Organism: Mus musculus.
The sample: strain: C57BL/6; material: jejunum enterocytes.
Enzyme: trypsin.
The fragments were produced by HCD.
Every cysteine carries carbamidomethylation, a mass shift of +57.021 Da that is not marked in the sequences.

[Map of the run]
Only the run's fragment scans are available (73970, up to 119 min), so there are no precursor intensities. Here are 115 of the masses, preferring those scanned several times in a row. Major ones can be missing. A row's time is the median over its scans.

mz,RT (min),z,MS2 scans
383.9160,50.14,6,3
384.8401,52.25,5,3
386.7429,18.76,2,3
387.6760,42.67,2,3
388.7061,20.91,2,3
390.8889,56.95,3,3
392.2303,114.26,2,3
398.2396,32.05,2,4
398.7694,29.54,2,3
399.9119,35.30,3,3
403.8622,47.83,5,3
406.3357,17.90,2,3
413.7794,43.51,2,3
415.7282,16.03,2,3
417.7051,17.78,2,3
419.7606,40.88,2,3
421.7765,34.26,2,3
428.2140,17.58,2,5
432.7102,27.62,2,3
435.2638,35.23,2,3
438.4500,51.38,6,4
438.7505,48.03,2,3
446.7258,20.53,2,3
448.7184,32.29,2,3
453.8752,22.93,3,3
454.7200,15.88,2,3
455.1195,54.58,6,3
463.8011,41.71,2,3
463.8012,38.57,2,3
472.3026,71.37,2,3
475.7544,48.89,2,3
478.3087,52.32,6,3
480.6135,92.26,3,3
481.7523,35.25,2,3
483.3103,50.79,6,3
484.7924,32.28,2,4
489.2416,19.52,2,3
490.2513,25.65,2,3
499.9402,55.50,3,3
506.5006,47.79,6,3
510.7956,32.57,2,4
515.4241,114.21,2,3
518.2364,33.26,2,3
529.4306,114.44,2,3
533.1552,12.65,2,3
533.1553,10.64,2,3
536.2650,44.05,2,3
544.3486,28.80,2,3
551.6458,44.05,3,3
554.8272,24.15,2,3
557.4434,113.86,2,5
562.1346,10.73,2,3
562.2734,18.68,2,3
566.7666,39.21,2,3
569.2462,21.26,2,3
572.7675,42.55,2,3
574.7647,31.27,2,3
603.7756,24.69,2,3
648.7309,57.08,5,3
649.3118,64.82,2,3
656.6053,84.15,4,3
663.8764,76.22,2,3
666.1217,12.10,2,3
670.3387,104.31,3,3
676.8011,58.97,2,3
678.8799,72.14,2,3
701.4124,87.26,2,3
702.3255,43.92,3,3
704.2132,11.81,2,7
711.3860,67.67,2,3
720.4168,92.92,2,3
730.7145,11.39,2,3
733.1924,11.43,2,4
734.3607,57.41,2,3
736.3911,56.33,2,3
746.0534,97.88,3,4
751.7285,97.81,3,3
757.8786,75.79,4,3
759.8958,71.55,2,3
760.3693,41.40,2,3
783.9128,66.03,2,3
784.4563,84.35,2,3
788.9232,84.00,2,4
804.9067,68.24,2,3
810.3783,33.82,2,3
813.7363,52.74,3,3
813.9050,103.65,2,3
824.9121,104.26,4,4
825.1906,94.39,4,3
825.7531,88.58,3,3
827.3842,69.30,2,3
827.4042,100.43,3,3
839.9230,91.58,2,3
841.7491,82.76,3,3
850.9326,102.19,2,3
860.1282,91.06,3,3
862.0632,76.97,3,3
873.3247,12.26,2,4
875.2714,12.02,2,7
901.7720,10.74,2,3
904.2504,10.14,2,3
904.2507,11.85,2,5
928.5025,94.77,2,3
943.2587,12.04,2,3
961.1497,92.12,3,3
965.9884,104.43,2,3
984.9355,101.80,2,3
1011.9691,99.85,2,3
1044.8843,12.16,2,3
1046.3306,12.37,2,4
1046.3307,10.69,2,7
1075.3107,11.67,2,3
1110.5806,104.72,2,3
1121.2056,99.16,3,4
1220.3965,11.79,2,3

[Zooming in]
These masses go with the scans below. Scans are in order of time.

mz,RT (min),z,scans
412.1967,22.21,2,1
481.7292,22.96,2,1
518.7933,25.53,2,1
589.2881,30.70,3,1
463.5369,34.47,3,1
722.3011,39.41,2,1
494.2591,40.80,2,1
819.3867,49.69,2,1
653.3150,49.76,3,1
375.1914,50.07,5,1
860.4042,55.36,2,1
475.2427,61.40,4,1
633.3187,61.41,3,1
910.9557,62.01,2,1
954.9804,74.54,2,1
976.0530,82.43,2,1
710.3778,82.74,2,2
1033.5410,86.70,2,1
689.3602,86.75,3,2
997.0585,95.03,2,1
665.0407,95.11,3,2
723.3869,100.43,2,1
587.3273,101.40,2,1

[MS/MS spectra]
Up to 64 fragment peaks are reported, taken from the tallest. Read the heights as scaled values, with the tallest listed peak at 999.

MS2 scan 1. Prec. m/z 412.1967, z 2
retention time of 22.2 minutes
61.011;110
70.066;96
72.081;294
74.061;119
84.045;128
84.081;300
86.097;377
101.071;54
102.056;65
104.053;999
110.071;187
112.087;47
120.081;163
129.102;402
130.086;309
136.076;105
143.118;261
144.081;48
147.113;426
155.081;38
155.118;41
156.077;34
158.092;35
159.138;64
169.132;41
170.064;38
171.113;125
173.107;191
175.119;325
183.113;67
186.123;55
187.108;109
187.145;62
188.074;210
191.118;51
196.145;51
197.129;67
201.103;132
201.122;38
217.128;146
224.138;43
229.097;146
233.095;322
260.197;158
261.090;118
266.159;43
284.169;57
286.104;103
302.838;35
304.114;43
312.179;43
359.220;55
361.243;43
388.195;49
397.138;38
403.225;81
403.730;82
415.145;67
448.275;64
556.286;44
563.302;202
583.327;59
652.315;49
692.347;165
Peak labels: immonium T at 74.061, immonium E-H2O at 84.045, immonium K-NH3 at 84.081, immonium L/I at 86.097, immonium E at 102.056, immonium M at 104.053, y_1-H2O+ at 129.102, y_1-NH3+ at 130.086, y_1+ at 147.113, a_2+ at 233.095, y_2+ at 260.197, b_2+ at 261.090, int DST-H2O at 286.104, int DST at 304.114, y_3+ at 361.243, y_4+ at 448.275, y_5+ at 563.302, y_6+ at 692.347
Likeliest peptide: MEDSTLK - high, 99%

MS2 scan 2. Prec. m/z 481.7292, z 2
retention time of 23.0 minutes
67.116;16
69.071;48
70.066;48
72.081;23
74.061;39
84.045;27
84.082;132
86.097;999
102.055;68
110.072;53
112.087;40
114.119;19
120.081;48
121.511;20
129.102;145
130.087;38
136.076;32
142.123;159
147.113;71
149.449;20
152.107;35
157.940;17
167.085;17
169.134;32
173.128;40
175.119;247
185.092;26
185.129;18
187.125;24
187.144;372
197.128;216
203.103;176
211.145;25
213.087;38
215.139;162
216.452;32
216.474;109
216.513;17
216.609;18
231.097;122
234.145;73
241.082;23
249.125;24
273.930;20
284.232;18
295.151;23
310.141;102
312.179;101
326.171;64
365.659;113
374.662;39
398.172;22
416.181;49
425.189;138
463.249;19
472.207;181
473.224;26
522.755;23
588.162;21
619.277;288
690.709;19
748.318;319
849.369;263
Peak labels: immonium T at 74.061, immonium E-H2O at 84.045, immonium L/I at 86.097, immonium E at 102.055, immonium H at 110.072, immonium R-NH3 at 112.087, immonium F at 120.081, y_1+ at 175.119, a_2+ at 187.144, b_2-H2O+ at 197.128, int TE-CO at 203.103, int TE-H2O at 213.087, b_2+ at 215.139, int TE at 231.097, y_2-NH3+ at 295.151, y_4++ at 310.141, y_2+ at 312.179, b_3-H2O+ at 326.171, y_5-H2O++ at 365.659, y_5++ at 374.662, y_6-H2O++ at 416.181, y_6++ at 425.189, y_3+ at 472.207, precursor-NH3++ at 473.224, y_4+ at 619.277, y_5+ at 748.318, y_6+ at 849.369
Likeliest peptide: ITEFCHR - high, 99%

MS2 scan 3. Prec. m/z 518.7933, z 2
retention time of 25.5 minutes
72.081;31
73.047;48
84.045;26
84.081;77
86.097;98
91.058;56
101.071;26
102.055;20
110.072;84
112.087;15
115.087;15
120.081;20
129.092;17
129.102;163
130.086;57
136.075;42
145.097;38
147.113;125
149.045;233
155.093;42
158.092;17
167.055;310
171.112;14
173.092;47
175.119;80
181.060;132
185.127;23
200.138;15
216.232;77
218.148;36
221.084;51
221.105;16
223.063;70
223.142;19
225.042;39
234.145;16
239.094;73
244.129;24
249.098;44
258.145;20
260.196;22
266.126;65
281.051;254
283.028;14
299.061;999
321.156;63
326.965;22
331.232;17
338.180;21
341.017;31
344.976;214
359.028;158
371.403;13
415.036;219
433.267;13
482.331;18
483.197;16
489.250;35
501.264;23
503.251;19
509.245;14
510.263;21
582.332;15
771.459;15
Peak labels: no assignments
Likeliest peptide: unassigned

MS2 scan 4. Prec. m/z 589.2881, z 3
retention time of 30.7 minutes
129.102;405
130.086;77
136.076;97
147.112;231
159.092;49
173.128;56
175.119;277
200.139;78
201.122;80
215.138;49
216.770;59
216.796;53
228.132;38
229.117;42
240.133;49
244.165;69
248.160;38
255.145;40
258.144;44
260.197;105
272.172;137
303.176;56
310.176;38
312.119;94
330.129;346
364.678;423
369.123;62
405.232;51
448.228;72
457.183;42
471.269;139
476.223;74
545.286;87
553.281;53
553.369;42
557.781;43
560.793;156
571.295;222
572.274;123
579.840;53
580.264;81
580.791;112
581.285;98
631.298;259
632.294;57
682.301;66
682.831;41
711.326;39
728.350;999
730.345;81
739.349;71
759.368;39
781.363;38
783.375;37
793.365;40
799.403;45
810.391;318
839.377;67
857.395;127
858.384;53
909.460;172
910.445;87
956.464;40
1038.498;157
Peak labels: y_1+ at 175.119, int VE-CO at 201.122, int GAV at 228.132, int VE at 229.117, y_2-NH3+ at 255.145, y_2+ at 272.172, y_6++ at 364.678, int PCAQ at 457.183, y_4+ at 471.269, y_5+ at 631.298, y_6-NH3+ at 711.326, y_6+ at 728.350, b_8+ at 739.349, b_9-NH3+ at 793.365, b_9+ at 810.391, y_7-H2O+ at 839.377, y_7+ at 857.395, b_10+ at 909.460, y_8+ at 956.464, b_11+ at 1038.498
Likeliest peptide: KPGPGMNGAVEPCAQPR - high, 99%

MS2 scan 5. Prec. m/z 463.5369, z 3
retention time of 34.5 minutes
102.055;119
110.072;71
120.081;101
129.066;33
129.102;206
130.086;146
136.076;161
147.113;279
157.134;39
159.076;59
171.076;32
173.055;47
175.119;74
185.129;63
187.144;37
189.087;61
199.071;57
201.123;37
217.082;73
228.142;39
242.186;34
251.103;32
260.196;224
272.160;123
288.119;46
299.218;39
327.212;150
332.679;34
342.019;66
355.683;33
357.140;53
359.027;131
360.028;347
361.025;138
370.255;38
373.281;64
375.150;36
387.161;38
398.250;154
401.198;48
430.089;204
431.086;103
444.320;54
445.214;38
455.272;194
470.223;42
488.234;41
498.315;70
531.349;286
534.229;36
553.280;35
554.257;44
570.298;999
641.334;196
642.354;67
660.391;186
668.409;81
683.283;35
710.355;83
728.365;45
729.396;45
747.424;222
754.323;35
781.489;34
Peak labels: immonium E at 102.055, immonium F at 120.081, y_1-H2O+ at 129.102, y_1-NH3+ at 130.086, immonium Y at 136.076, y_1+ at 147.113, b_3+ at 387.161, b_4+ at 534.229, y_5+ at 683.283, y_6+ at 754.323
Likeliest peptide: DRDFTAEDYEK - fairly high, 90%

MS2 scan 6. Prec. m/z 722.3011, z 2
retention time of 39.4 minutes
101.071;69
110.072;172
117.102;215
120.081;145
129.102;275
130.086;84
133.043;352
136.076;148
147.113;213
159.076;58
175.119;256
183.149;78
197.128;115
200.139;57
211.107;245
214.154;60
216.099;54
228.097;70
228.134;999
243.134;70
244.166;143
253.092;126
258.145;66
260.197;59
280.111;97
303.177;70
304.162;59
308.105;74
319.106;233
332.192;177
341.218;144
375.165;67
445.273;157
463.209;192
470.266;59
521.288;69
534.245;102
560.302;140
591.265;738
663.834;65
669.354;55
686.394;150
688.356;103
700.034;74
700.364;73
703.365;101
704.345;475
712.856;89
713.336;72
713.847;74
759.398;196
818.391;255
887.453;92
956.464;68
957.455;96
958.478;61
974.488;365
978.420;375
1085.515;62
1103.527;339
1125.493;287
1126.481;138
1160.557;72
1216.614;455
Peak labels: immonium Q at 101.071, immonium F at 120.081, immonium C(cam) at 133.043, b_2+ at 159.076, y_1+ at 175.119, y_2+ at 303.177, b_3+ at 319.106, y_3+ at 463.209, y_4+ at 534.245, y_5+ at 591.265, y_6+ at 704.345, y_7+ at 818.391, y_8+ at 978.420, y_9+ at 1125.493
Likeliest peptide: TGCFCNLGACQR - high, 99%
Probably co-isolated: VQIESQAQDLGQK (2+), giving y_1+ at 147.113, b_2+ at 228.134, y_3+ at 332.192, b_3+ at 341.218, y_4+ at 445.273, y_5+ at 560.302, y_6+ at 688.356, y_7+ at 759.398, y_8+ at 887.453, y_9+ at 974.488, y_10+ at 1103.527, y_11+ at 1216.614

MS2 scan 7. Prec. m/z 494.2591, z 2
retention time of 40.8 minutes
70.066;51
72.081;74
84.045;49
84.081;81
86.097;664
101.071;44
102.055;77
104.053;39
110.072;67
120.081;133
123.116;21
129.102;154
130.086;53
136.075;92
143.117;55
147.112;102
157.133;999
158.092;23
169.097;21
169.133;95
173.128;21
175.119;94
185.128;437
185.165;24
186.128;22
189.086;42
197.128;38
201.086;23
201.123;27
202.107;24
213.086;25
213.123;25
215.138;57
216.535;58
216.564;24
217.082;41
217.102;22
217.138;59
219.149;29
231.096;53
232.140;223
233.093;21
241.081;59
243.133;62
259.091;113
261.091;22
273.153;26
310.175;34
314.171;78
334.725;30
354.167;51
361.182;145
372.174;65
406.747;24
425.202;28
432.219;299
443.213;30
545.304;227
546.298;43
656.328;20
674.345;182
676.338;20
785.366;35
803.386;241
Peak labels: immonium E-H2O at 84.045, immonium L/I at 86.097, immonium E at 102.055, a_2+ at 157.133, y_1-NH3+ at 158.092, y_1+ at 175.119, b_2+ at 185.128, int AE at 201.086, int LE-CO at 215.138, int EE-CO at 231.096, y_2+ at 232.140, int EE-H2O at 241.081, int LE at 243.133, int EE at 259.091, y_5++ at 273.153, b_3+ at 314.171, int LEE-H2O at 354.167, y_3+ at 361.182, int LEE at 372.174, b_4-H2O+ at 425.202, y_4+ at 432.219, b_4+ at 443.213, y_5+ at 545.304, y_6-H2O+ at 656.328, y_6+ at 674.345, y_7+ at 803.386
Likeliest peptide: ALEELAEGR - high, 99%

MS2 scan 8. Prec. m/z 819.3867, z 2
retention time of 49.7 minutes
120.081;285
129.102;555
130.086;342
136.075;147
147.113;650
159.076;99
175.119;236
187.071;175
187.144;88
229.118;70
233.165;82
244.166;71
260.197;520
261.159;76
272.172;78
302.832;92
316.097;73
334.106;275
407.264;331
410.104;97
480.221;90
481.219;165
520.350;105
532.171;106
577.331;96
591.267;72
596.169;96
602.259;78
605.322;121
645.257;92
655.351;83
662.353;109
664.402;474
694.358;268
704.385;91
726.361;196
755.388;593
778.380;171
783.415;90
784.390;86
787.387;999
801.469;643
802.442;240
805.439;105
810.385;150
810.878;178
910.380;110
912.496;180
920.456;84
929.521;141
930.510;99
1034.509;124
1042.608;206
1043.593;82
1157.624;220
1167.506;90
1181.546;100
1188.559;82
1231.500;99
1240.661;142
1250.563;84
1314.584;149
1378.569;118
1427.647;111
Peak labels: immonium F at 120.081, y_1-H2O+ at 129.102, y_1-NH3+ at 130.086, y_1+ at 147.113, a_2+ at 159.076, b_2+ at 187.071, int DL at 229.118, int LF-CO at 233.165, y_2+ at 260.197, int LF at 261.159, b_3-H2O+ at 316.097, b_3+ at 334.106, y_3+ at 407.264, int M(ox)M(ox)D at 410.104, y_4+ at 520.350, b_5-CH4SO+ at 532.171, b_5+ at 596.169, b_6-CH4SO+ at 645.257, y_6+ at 664.402, y_12-CH4SO++ at 694.358, y_12++ at 726.361, precursor-CH4SO++ at 787.387, y_7+ at 801.469, precursor-H2O++ at 810.385, precursor-NH3++ at 810.878, y_8-NH3+ at 912.496, y_8+ at 929.521, y_9+ at 1042.608, y_10+ at 1157.624, b_11-CH4SO+ at 1167.506, b_11+ at 1231.500, y_11-CH4SO+ at 1240.661, b_12-CH4SO+ at 1314.584, b_12+ at 1378.569
Likeliest peptide: GEM(ox)M(ox)DLQHGSLFLK - high, 99%

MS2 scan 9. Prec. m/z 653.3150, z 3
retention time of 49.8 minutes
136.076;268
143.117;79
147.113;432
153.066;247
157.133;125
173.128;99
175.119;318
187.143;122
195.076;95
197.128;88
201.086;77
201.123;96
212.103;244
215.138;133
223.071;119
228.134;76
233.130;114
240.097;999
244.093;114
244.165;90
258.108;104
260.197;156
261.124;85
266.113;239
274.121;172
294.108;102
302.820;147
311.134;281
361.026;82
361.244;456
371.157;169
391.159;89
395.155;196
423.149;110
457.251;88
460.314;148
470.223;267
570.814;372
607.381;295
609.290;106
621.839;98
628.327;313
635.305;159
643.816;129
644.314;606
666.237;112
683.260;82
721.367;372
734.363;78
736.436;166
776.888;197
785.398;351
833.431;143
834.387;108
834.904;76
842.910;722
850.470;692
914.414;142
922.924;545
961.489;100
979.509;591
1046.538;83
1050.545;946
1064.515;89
Peak labels: y_1+ at 175.119, b_2+ at 274.121, y_8++ at 457.251, y_10++ at 570.814, y_11++ at 628.327, y_12++ at 721.367, y_13-NH3++ at 776.888, y_13++ at 785.398, y_14++ at 842.910, y_15-NH3++ at 914.414, y_15++ at 922.924
Likeliest peptide: ICDQWDNLGSLTHSRR - high, 99%

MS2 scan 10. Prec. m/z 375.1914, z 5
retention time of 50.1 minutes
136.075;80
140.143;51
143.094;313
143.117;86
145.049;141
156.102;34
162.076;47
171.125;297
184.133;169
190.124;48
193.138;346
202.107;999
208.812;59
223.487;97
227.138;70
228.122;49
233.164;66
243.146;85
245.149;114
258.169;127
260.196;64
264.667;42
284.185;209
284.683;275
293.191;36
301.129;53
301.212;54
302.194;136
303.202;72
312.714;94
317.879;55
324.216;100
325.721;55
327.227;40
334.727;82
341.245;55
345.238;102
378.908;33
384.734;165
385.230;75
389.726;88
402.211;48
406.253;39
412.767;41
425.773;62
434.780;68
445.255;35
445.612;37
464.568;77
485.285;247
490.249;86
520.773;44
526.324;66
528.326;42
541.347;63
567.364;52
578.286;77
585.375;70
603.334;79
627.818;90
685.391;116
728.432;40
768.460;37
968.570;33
Peak labels: immonium Y at 136.075, y_6++ at 389.726, y_11+++ at 464.568, y_8++ at 520.773, y_9++ at 578.286, y_10++ at 627.818
Likeliest peptide: FGLYHVDFDHVNRPR - fairly high, 90%

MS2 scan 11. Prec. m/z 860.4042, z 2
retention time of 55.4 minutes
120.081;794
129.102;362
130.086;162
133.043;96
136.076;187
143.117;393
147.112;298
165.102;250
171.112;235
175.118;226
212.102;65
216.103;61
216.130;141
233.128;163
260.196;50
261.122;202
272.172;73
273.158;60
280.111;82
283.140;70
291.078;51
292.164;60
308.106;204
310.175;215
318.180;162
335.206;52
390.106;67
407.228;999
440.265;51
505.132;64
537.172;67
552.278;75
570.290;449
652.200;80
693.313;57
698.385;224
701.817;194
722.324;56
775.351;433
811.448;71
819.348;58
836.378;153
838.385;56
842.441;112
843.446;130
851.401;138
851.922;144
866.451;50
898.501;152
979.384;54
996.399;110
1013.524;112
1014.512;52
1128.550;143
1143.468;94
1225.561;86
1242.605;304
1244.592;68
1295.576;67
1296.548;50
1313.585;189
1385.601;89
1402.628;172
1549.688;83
Peak labels: immonium F at 120.081, y_1-H2O+ at 129.102, y_1-NH3+ at 130.086, immonium C(cam) at 133.043, immonium Y at 136.076, a_2+ at 143.117, y_1+ at 147.112, b_2+ at 171.112, int YP-CO at 233.128, int YP at 261.122, int FC-CO at 280.111, y_2-H2O+ at 292.164, int FC at 308.106, y_2+ at 310.175, b_3+ at 318.180, int CND at 390.106, y_3+ at 407.228, int CNDD at 505.132, int FCND at 537.172, y_4-H2O+ at 552.278, y_4+ at 570.290, y_5+ at 698.385, y_11++ at 701.817, y_12++ at 775.351, precursor-H2O++ at 851.401, y_7+ at 898.501, y_8+ at 1013.524, y_9+ at 1128.550, y_10-NH3+ at 1225.561, y_10+ at 1242.605, b_11-H2O+ at 1295.576, b_11-NH3+ at 1296.548, b_11+ at 1313.585, y_11-NH3+ at 1385.601, y_11+ at 1402.628, y_12+ at 1549.688
Likeliest peptide: GIFCNDDSIKYPYK - high, 99%

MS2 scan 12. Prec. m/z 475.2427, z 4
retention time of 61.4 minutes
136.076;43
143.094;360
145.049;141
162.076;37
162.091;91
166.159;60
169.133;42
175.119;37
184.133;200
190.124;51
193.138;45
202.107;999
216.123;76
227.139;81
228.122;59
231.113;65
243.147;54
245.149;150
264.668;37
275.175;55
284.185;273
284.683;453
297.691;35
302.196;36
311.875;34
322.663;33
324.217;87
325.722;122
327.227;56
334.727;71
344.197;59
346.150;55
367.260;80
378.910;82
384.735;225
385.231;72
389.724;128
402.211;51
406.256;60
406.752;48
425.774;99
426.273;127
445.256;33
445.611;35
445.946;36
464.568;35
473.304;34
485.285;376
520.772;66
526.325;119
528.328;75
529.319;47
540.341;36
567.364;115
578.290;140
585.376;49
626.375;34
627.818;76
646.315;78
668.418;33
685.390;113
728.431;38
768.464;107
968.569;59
Peak labels: immonium Y at 136.076, y_1+ at 175.119, b_2+ at 231.113, b_5++ at 322.663, b_3+ at 344.197, y_6++ at 389.724, y_11+++ at 464.568, y_8++ at 520.772, y_9++ at 578.290, y_10++ at 627.818
Likeliest peptide: (+26)-FGLYHVDFDHVNRPR - very low, 35%

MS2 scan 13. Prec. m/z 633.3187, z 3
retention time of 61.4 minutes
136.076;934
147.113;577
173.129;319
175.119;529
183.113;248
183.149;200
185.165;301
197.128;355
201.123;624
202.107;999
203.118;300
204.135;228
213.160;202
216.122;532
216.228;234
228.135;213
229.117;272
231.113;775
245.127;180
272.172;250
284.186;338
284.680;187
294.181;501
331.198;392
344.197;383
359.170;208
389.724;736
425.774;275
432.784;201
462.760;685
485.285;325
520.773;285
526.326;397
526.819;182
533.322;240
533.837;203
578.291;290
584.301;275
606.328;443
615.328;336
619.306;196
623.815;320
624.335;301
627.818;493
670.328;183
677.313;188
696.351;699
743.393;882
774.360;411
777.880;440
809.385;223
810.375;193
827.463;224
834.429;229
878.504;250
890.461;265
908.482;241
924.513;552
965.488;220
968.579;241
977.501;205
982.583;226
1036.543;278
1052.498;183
Relative to scan 10, this peptide measures about 26.01 Da heavier. Recurring here: that scan's y_6++, y_8++, y_9++ and y_10++.
Peak labels: immonium Y at 136.076, y_1+ at 175.119, a_2+ at 203.118, b_2+ at 231.113, y_2+ at 272.172, b_3+ at 344.197, y_6++ at 389.724, y_8++ at 520.773, y_9++ at 578.291, y_10-NH3++ at 619.306, y_10++ at 627.818, y_11++ at 696.351, b_6+ at 743.393, y_12++ at 777.880, y_13++ at 834.429
Likeliest peptide: (+26)-FGLYHVDFDHVNRPR - fairly high, 90%

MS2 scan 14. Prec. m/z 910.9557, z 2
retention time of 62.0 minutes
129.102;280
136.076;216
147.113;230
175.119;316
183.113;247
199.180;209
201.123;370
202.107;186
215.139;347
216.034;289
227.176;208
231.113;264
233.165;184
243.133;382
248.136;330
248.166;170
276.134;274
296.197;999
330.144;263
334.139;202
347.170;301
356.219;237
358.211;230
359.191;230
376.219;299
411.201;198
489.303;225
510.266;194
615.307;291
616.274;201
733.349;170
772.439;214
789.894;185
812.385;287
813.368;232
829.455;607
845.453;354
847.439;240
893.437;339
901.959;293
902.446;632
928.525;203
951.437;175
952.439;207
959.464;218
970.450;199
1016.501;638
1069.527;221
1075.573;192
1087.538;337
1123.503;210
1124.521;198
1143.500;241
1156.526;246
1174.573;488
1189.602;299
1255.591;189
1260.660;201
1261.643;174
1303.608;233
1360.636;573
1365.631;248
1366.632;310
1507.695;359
Peak labels: b_2-H2O+ at 183.113, b_2+ at 201.123, b_3-H2O+ at 296.197, int FGE at 334.139, y_5-H2O+ at 510.266, y_6+ at 615.307, precursor-H2O++ at 901.959, y_9+ at 902.446, y_10+ at 959.464, y_11+ at 1016.501, y_12-H2O+ at 1069.527, y_12+ at 1087.538, y_13+ at 1174.573, y_14+ at 1303.608, y_15+ at 1360.636, y_16+ at 1507.695
Likeliest peptide: VTIFGESAGGTSVSSHVVS - high, 99%

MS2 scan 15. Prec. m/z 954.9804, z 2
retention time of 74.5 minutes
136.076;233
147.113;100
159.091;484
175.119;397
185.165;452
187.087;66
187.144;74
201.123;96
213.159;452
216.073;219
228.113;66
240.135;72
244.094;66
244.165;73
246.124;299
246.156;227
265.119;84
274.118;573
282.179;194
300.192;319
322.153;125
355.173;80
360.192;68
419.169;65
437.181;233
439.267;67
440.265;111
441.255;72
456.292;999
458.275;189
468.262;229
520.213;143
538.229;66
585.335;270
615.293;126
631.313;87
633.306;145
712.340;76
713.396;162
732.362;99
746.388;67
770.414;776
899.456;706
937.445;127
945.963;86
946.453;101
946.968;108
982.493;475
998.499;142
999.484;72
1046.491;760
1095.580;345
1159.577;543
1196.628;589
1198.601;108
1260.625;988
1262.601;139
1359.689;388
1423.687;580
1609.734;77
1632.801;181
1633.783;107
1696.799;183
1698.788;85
Peak labels: immonium Y at 136.076, immonium W at 159.091, y_1+ at 175.119, a_2+ at 185.165, b_2+ at 213.159, int SW-CO at 246.124, y_2+ at 246.156, int YT at 265.119, int SW at 274.118, b_3-H2O+ at 282.179, b_3+ at 300.192, int SWY-H2O at 419.169, int SWY at 437.181, y_4-NH3+ at 439.267, y_4+ at 456.292, b_4-H2O+ at 468.262, int SWYT at 538.229, y_5+ at 585.335, y_12++ at 712.340, y_6+ at 713.396, y_7+ at 770.414, y_8+ at 899.456, y_9-CH4SO+ at 982.493, y_9+ at 1046.491, y_10-CH4SO+ at 1095.580, y_10+ at 1159.577, y_11-CH4SO+ at 1196.628, y_11+ at 1260.625, y_12-CH4SO+ at 1359.689, y_12+ at 1423.687, y_14-CH4SO+ at 1632.801, y_14+ at 1696.799
Likeliest peptide: LVSWYTLM(ox)EGQEPIAR - high, 99%

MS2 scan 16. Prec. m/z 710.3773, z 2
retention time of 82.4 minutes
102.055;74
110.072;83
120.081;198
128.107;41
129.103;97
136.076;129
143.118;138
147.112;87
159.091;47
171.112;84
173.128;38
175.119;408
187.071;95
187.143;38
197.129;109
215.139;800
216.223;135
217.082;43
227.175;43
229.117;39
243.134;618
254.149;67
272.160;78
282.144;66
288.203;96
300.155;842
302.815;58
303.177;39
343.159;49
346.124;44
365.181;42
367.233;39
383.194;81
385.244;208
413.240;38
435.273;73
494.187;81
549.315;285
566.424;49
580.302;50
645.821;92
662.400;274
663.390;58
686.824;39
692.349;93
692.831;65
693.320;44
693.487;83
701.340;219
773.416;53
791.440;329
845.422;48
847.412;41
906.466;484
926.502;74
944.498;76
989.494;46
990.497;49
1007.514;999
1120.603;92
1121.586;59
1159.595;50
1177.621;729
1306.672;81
Peak labels: immonium E at 102.055, immonium F at 120.081, int GL-CO at 143.118, int GL at 171.112, y_1+ at 175.119, int EG at 187.071, a_2+ at 215.139, int TD at 217.082, b_2+ at 243.134, a_3+ at 272.160, b_3-H2O+ at 282.144, y_2+ at 288.203, b_3+ at 300.155, int TDE at 346.124, a_4+ at 385.244, b_4+ at 413.240, y_3+ at 435.273, y_4+ at 549.315, y_5+ at 662.400, y_6+ at 791.440, y_7+ at 906.466, y_8-NH3+ at 990.497, y_8+ at 1007.514, y_9+ at 1120.603, y_10+ at 1177.621, y_11+ at 1306.672
Likeliest peptide: LEGLTDEINFLR - high, 99%

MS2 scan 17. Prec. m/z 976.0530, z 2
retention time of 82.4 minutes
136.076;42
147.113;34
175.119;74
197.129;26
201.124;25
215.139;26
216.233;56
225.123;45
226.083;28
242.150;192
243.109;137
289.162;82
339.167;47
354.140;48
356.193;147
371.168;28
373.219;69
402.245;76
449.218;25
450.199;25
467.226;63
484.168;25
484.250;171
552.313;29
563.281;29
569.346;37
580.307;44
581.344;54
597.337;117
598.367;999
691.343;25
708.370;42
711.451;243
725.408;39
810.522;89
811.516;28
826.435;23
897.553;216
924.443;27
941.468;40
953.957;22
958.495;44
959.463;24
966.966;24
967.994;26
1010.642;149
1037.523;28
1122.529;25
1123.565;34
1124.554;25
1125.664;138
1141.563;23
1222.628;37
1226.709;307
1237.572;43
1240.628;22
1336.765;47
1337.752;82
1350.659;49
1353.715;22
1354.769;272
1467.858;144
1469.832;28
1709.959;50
Peak labels: y_1+ at 175.119, int PV at 197.129, int LS at 201.124, b_2-NH3+ at 225.123, b_2+ at 242.150, int QN at 243.109, y_2+ at 289.162, b_3-NH3+ at 339.167, b_3+ at 356.193, int QNQ at 371.168, y_3+ at 402.245, b_4-NH3+ at 467.226, b_4+ at 484.250, b_5-NH3+ at 580.307, y_5-NH3+ at 581.344, b_5+ at 597.337, y_5+ at 598.367, b_6-NH3+ at 708.370, y_6+ at 711.451, y_7+ at 810.522, b_7+ at 826.435, y_8+ at 897.553, b_8-NH3+ at 924.443, b_8+ at 941.468, y_9+ at 1010.642, b_9-NH3+ at 1037.523, b_10-H2O+ at 1123.565, b_10-NH3+ at 1124.554, y_10+ at 1125.664, b_11-H2O+ at 1222.628, y_11+ at 1226.709, y_12-H2O+ at 1336.765, y_12-NH3+ at 1337.752, y_12+ at 1354.769, y_13+ at 1467.858, y_15+ at 1709.959
Likeliest peptide: LQNQLQTDLSVIPVINR - high, 99%

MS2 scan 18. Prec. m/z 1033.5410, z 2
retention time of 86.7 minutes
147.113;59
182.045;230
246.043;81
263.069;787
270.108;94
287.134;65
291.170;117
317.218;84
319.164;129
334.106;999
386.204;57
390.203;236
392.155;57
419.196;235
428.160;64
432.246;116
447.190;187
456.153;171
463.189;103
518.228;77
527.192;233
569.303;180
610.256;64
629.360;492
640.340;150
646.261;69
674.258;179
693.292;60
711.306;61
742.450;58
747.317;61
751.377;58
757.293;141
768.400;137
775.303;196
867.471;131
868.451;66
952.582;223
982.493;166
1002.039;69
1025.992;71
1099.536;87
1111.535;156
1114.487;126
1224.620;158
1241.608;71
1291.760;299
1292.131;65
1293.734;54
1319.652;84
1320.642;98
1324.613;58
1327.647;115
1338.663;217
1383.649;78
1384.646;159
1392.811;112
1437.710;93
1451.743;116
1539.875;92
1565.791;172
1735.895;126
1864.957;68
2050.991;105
Peak labels: y_1+ at 147.113, int TGNL at 386.204, b_3-CH4SO+ at 392.155, a_3+ at 428.160, b_3+ at 456.153, b_4-CH4SO+ at 463.189, b_4+ at 527.192, y_6+ at 629.360, a_5+ at 646.261, b_5+ at 674.258, b_6-CH4SO+ at 711.306, y_7+ at 742.450, a_6+ at 747.317, b_6-H2O+ at 757.293, b_6+ at 775.303, y_9+ at 952.582, b_9+ at 1114.487, y_12+ at 1291.760, b_11+ at 1324.613, y_13+ at 1392.811, b_12+ at 1437.710, y_14+ at 1539.875
Likeliest peptide: (ac)-M(ox)EHAFTPLEPLLPTGNLK - fairly high, 90%

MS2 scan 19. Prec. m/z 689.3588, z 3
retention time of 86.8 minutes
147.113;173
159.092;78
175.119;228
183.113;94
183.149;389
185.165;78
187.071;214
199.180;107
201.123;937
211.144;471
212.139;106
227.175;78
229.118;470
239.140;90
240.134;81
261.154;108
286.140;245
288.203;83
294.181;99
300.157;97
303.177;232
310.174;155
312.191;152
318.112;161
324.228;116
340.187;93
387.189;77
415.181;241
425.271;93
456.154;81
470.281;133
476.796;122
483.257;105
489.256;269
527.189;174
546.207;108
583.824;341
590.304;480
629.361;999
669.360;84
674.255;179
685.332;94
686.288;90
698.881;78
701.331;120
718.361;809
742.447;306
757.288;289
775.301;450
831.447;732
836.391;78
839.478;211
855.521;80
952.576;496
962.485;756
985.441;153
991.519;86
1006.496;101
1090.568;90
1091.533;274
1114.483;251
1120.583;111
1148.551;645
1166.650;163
The same neutral mass as scan 18, in a different charge state and at about the same time. The peaks in common include scan 18's b_4+, b_5+, b_6+, b_9+, y_1+, y_6+, y_7+ and y_9+.
Peak labels: y_1+ at 147.113, int TPL-H2O at 294.181, int TPL at 312.191, int PLL at 324.228, int PLE at 340.187, int LLPT at 425.271, b_3+ at 456.154, y_9++ at 476.796, int PTGNL at 483.257, b_4+ at 527.189, y_6+ at 629.361, b_5+ at 674.255, y_7+ at 742.447, b_6-H2O+ at 757.288, b_6+ at 775.301, y_8+ at 855.521, y_9+ at 952.576, b_8+ at 985.441, b_9+ at 1114.483
Likeliest peptide: (ac)-M(ox)EHAFTPLEPLLPTGNLK - high, 99%

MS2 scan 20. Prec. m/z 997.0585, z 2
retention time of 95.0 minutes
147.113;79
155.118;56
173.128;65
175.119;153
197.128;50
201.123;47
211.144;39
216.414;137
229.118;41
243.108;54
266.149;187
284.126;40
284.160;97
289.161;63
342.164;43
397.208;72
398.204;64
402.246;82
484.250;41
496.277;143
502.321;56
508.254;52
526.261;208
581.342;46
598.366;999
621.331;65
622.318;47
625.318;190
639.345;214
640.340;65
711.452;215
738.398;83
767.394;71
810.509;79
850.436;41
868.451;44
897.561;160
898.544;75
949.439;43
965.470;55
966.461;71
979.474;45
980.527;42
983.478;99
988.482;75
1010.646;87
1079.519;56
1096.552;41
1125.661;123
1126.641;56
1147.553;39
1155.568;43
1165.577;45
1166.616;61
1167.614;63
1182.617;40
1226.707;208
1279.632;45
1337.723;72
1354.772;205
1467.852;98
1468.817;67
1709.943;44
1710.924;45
Relative to scan 17, this peptide measures about 42.01 Da heavier. Recurring here: scan 17's y_3+, y_5+, y_6+, y_10+, y_11+, y_12+, y_13+ and y_15+. Moved by the same mass: that scan's b_2+ to 284.160, b_3+ to 398.204, b_4+ to 526.261, b_5+ to 639.345, b_7+ to 868.451.
Peak labels: int LS-CO at 173.128, y_1+ at 175.119, int PV at 197.128, int LS at 201.123, int IP at 211.144, int DL at 229.118, int QN at 243.108, b_2-H2O+ at 266.149, b_2+ at 284.160, y_2+ at 289.161, b_3+ at 398.204, y_3+ at 402.246, int QNQL at 484.250, b_4-H2O+ at 508.254, b_4+ at 526.261, y_5-NH3+ at 581.342, y_5+ at 598.366, b_5-H2O+ at 621.331, b_5-NH3+ at 622.318, b_5+ at 639.345, y_6+ at 711.452, b_7-H2O+ at 850.436, b_7+ at 868.451, b_8-H2O+ at 965.470, b_8+ at 983.478, b_9+ at 1096.552, y_10+ at 1125.661, b_10-H2O+ at 1165.577, y_11+ at 1226.707, y_12+ at 1354.772, y_13+ at 1467.852, y_15+ at 1709.943
Likeliest peptide: (ac)-LQNQLQTDLSVIPVINR - low, 60%

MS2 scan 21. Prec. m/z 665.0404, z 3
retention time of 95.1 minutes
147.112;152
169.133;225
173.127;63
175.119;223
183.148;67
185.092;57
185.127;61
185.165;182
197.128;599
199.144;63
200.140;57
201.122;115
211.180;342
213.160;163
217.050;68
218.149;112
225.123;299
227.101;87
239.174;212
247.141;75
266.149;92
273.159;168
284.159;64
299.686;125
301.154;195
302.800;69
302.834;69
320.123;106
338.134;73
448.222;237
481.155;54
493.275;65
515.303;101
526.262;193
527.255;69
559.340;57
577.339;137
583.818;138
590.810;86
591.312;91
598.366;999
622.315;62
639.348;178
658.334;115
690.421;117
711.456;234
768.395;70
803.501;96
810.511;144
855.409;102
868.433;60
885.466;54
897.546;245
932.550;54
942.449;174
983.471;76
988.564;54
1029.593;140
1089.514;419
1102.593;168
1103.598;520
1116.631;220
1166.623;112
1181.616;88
Relative to scan 17, this peptide measures about 42.01 Da heavier. Shared peaks include that scan's y_1+, y_5+, y_6+, y_7+ and y_8+. Shifted by that mass: scan 17's b_2+ to 284.159, b_4+ to 526.262, b_5+ to 639.348, b_8+ to 983.471.
Peak labels: y_1+ at 175.119, b_2-H2O+ at 266.149, b_2+ at 284.159, y_5++ at 299.686, b_4+ at 526.262, y_5+ at 598.366, b_5-NH3+ at 622.315, b_5+ at 639.348, y_6+ at 711.456, y_7+ at 810.511, y_8+ at 897.546, b_8+ at 983.471
Likeliest peptide: (ac)-LQNQLQTDLSVIPVINR - fairly high, 85%

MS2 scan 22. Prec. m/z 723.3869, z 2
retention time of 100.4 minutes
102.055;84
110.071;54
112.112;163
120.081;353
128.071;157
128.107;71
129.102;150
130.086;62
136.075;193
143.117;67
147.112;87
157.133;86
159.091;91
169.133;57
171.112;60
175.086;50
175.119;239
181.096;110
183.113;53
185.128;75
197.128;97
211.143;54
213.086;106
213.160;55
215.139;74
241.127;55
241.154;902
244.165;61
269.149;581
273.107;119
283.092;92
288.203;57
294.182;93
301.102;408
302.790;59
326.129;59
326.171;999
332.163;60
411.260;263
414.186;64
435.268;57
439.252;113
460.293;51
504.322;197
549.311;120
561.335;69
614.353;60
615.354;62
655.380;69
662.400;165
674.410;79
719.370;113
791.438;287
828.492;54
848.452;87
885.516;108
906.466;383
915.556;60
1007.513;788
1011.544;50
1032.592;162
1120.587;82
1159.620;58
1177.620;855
Compared with scan 16, the neutral mass is about 26.02 Da heavier. Shared peaks include scan 16's y_3+, y_4+, y_5+, y_6+, y_7+, y_8+, y_9+ and y_10+. Moved by the same mass: scan 16's b_2+ to 269.149, b_3+ to 326.171, b_4+ to 439.252.
Peak labels: immonium E at 102.055, a_1+ at 112.112, immonium F at 120.081, int GL-CO at 143.117, int GL at 171.112, y_1+ at 175.119, int LT-H2O at 197.128, int LT at 215.139, a_2+ at 241.154, b_2+ at 269.149, y_2+ at 288.203, b_3+ at 326.171, a_4+ at 411.260, y_3+ at 435.268, b_4+ at 439.252, y_4+ at 549.311, y_5+ at 662.400, y_6+ at 791.438, y_7+ at 906.466, y_8+ at 1007.513, y_9+ at 1120.587, y_10+ at 1177.620
Likeliest peptide: (+26)-LEGLTDEINFLR - medium, 80%

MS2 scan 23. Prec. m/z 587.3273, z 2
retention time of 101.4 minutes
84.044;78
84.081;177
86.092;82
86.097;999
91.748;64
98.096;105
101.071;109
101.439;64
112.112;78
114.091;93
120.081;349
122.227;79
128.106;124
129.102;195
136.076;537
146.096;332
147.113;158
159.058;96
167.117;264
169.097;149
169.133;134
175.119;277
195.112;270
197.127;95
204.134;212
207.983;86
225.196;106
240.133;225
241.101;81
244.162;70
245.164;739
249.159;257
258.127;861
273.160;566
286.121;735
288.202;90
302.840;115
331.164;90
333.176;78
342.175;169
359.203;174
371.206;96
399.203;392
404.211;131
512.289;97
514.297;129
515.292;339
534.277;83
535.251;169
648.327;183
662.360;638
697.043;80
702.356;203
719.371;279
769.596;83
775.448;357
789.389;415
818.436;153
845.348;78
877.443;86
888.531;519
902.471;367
Peak labels: immonium L/I at 86.097, immonium F at 120.081, a_1+ at 159.058, int VP-CO at 169.133, y_1+ at 175.119, int VP at 197.127, a_2+ at 258.127, b_2+ at 286.121, y_3-NH3+ at 342.175, y_3+ at 359.203, a_3+ at 371.206, b_3+ at 399.203, b_4+ at 512.289, y_5+ at 515.292, y_6+ at 662.360, y_7+ at 775.448, y_8+ at 888.531
Likeliest peptide: (+26)-CVLIFGVPSR - fairly high, 85%

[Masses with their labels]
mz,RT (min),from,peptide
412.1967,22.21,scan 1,MEDSTLK
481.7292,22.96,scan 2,ITEFCHR
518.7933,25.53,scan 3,unlabelled
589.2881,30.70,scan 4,KPGPGMNGAVEPCAQPR
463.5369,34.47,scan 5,DRDFTAEDYEK
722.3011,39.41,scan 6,TGCFCNLGACQR
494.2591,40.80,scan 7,ALEELAEGR
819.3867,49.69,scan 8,GEM(ox)M(ox)DLQHGSLFLK
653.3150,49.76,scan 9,ICDQWDNLGSLTHSRR
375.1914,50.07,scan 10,FGLYHVDFDHVNRPR
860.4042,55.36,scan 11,GIFCNDDSIKYPYK
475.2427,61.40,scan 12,(+26)-FGLYHVDFDHVNRPR (only a guess)
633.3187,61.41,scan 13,(+26)-FGLYHVDFDHVNRPR
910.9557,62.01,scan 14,VTIFGESAGGTSVSSHVVS
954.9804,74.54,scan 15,LVSWYTLM(ox)EGQEPIAR
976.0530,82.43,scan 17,LQNQLQTDLSVIPVINR
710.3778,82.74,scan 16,LEGLTDEINFLR
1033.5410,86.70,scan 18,(ac)-M(ox)EHAFTPLEPLLPTGNLK
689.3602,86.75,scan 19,(ac)-M(ox)EHAFTPLEPLLPTGNLK
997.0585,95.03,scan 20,(ac)-LQNQLQTDLSVIPVINR (uncertain)
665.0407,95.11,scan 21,(ac)-LQNQLQTDLSVIPVINR
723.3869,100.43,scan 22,(+26)-LEGLTDEINFLR (uncertain)
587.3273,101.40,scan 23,(+26)-CVLIFGVPSR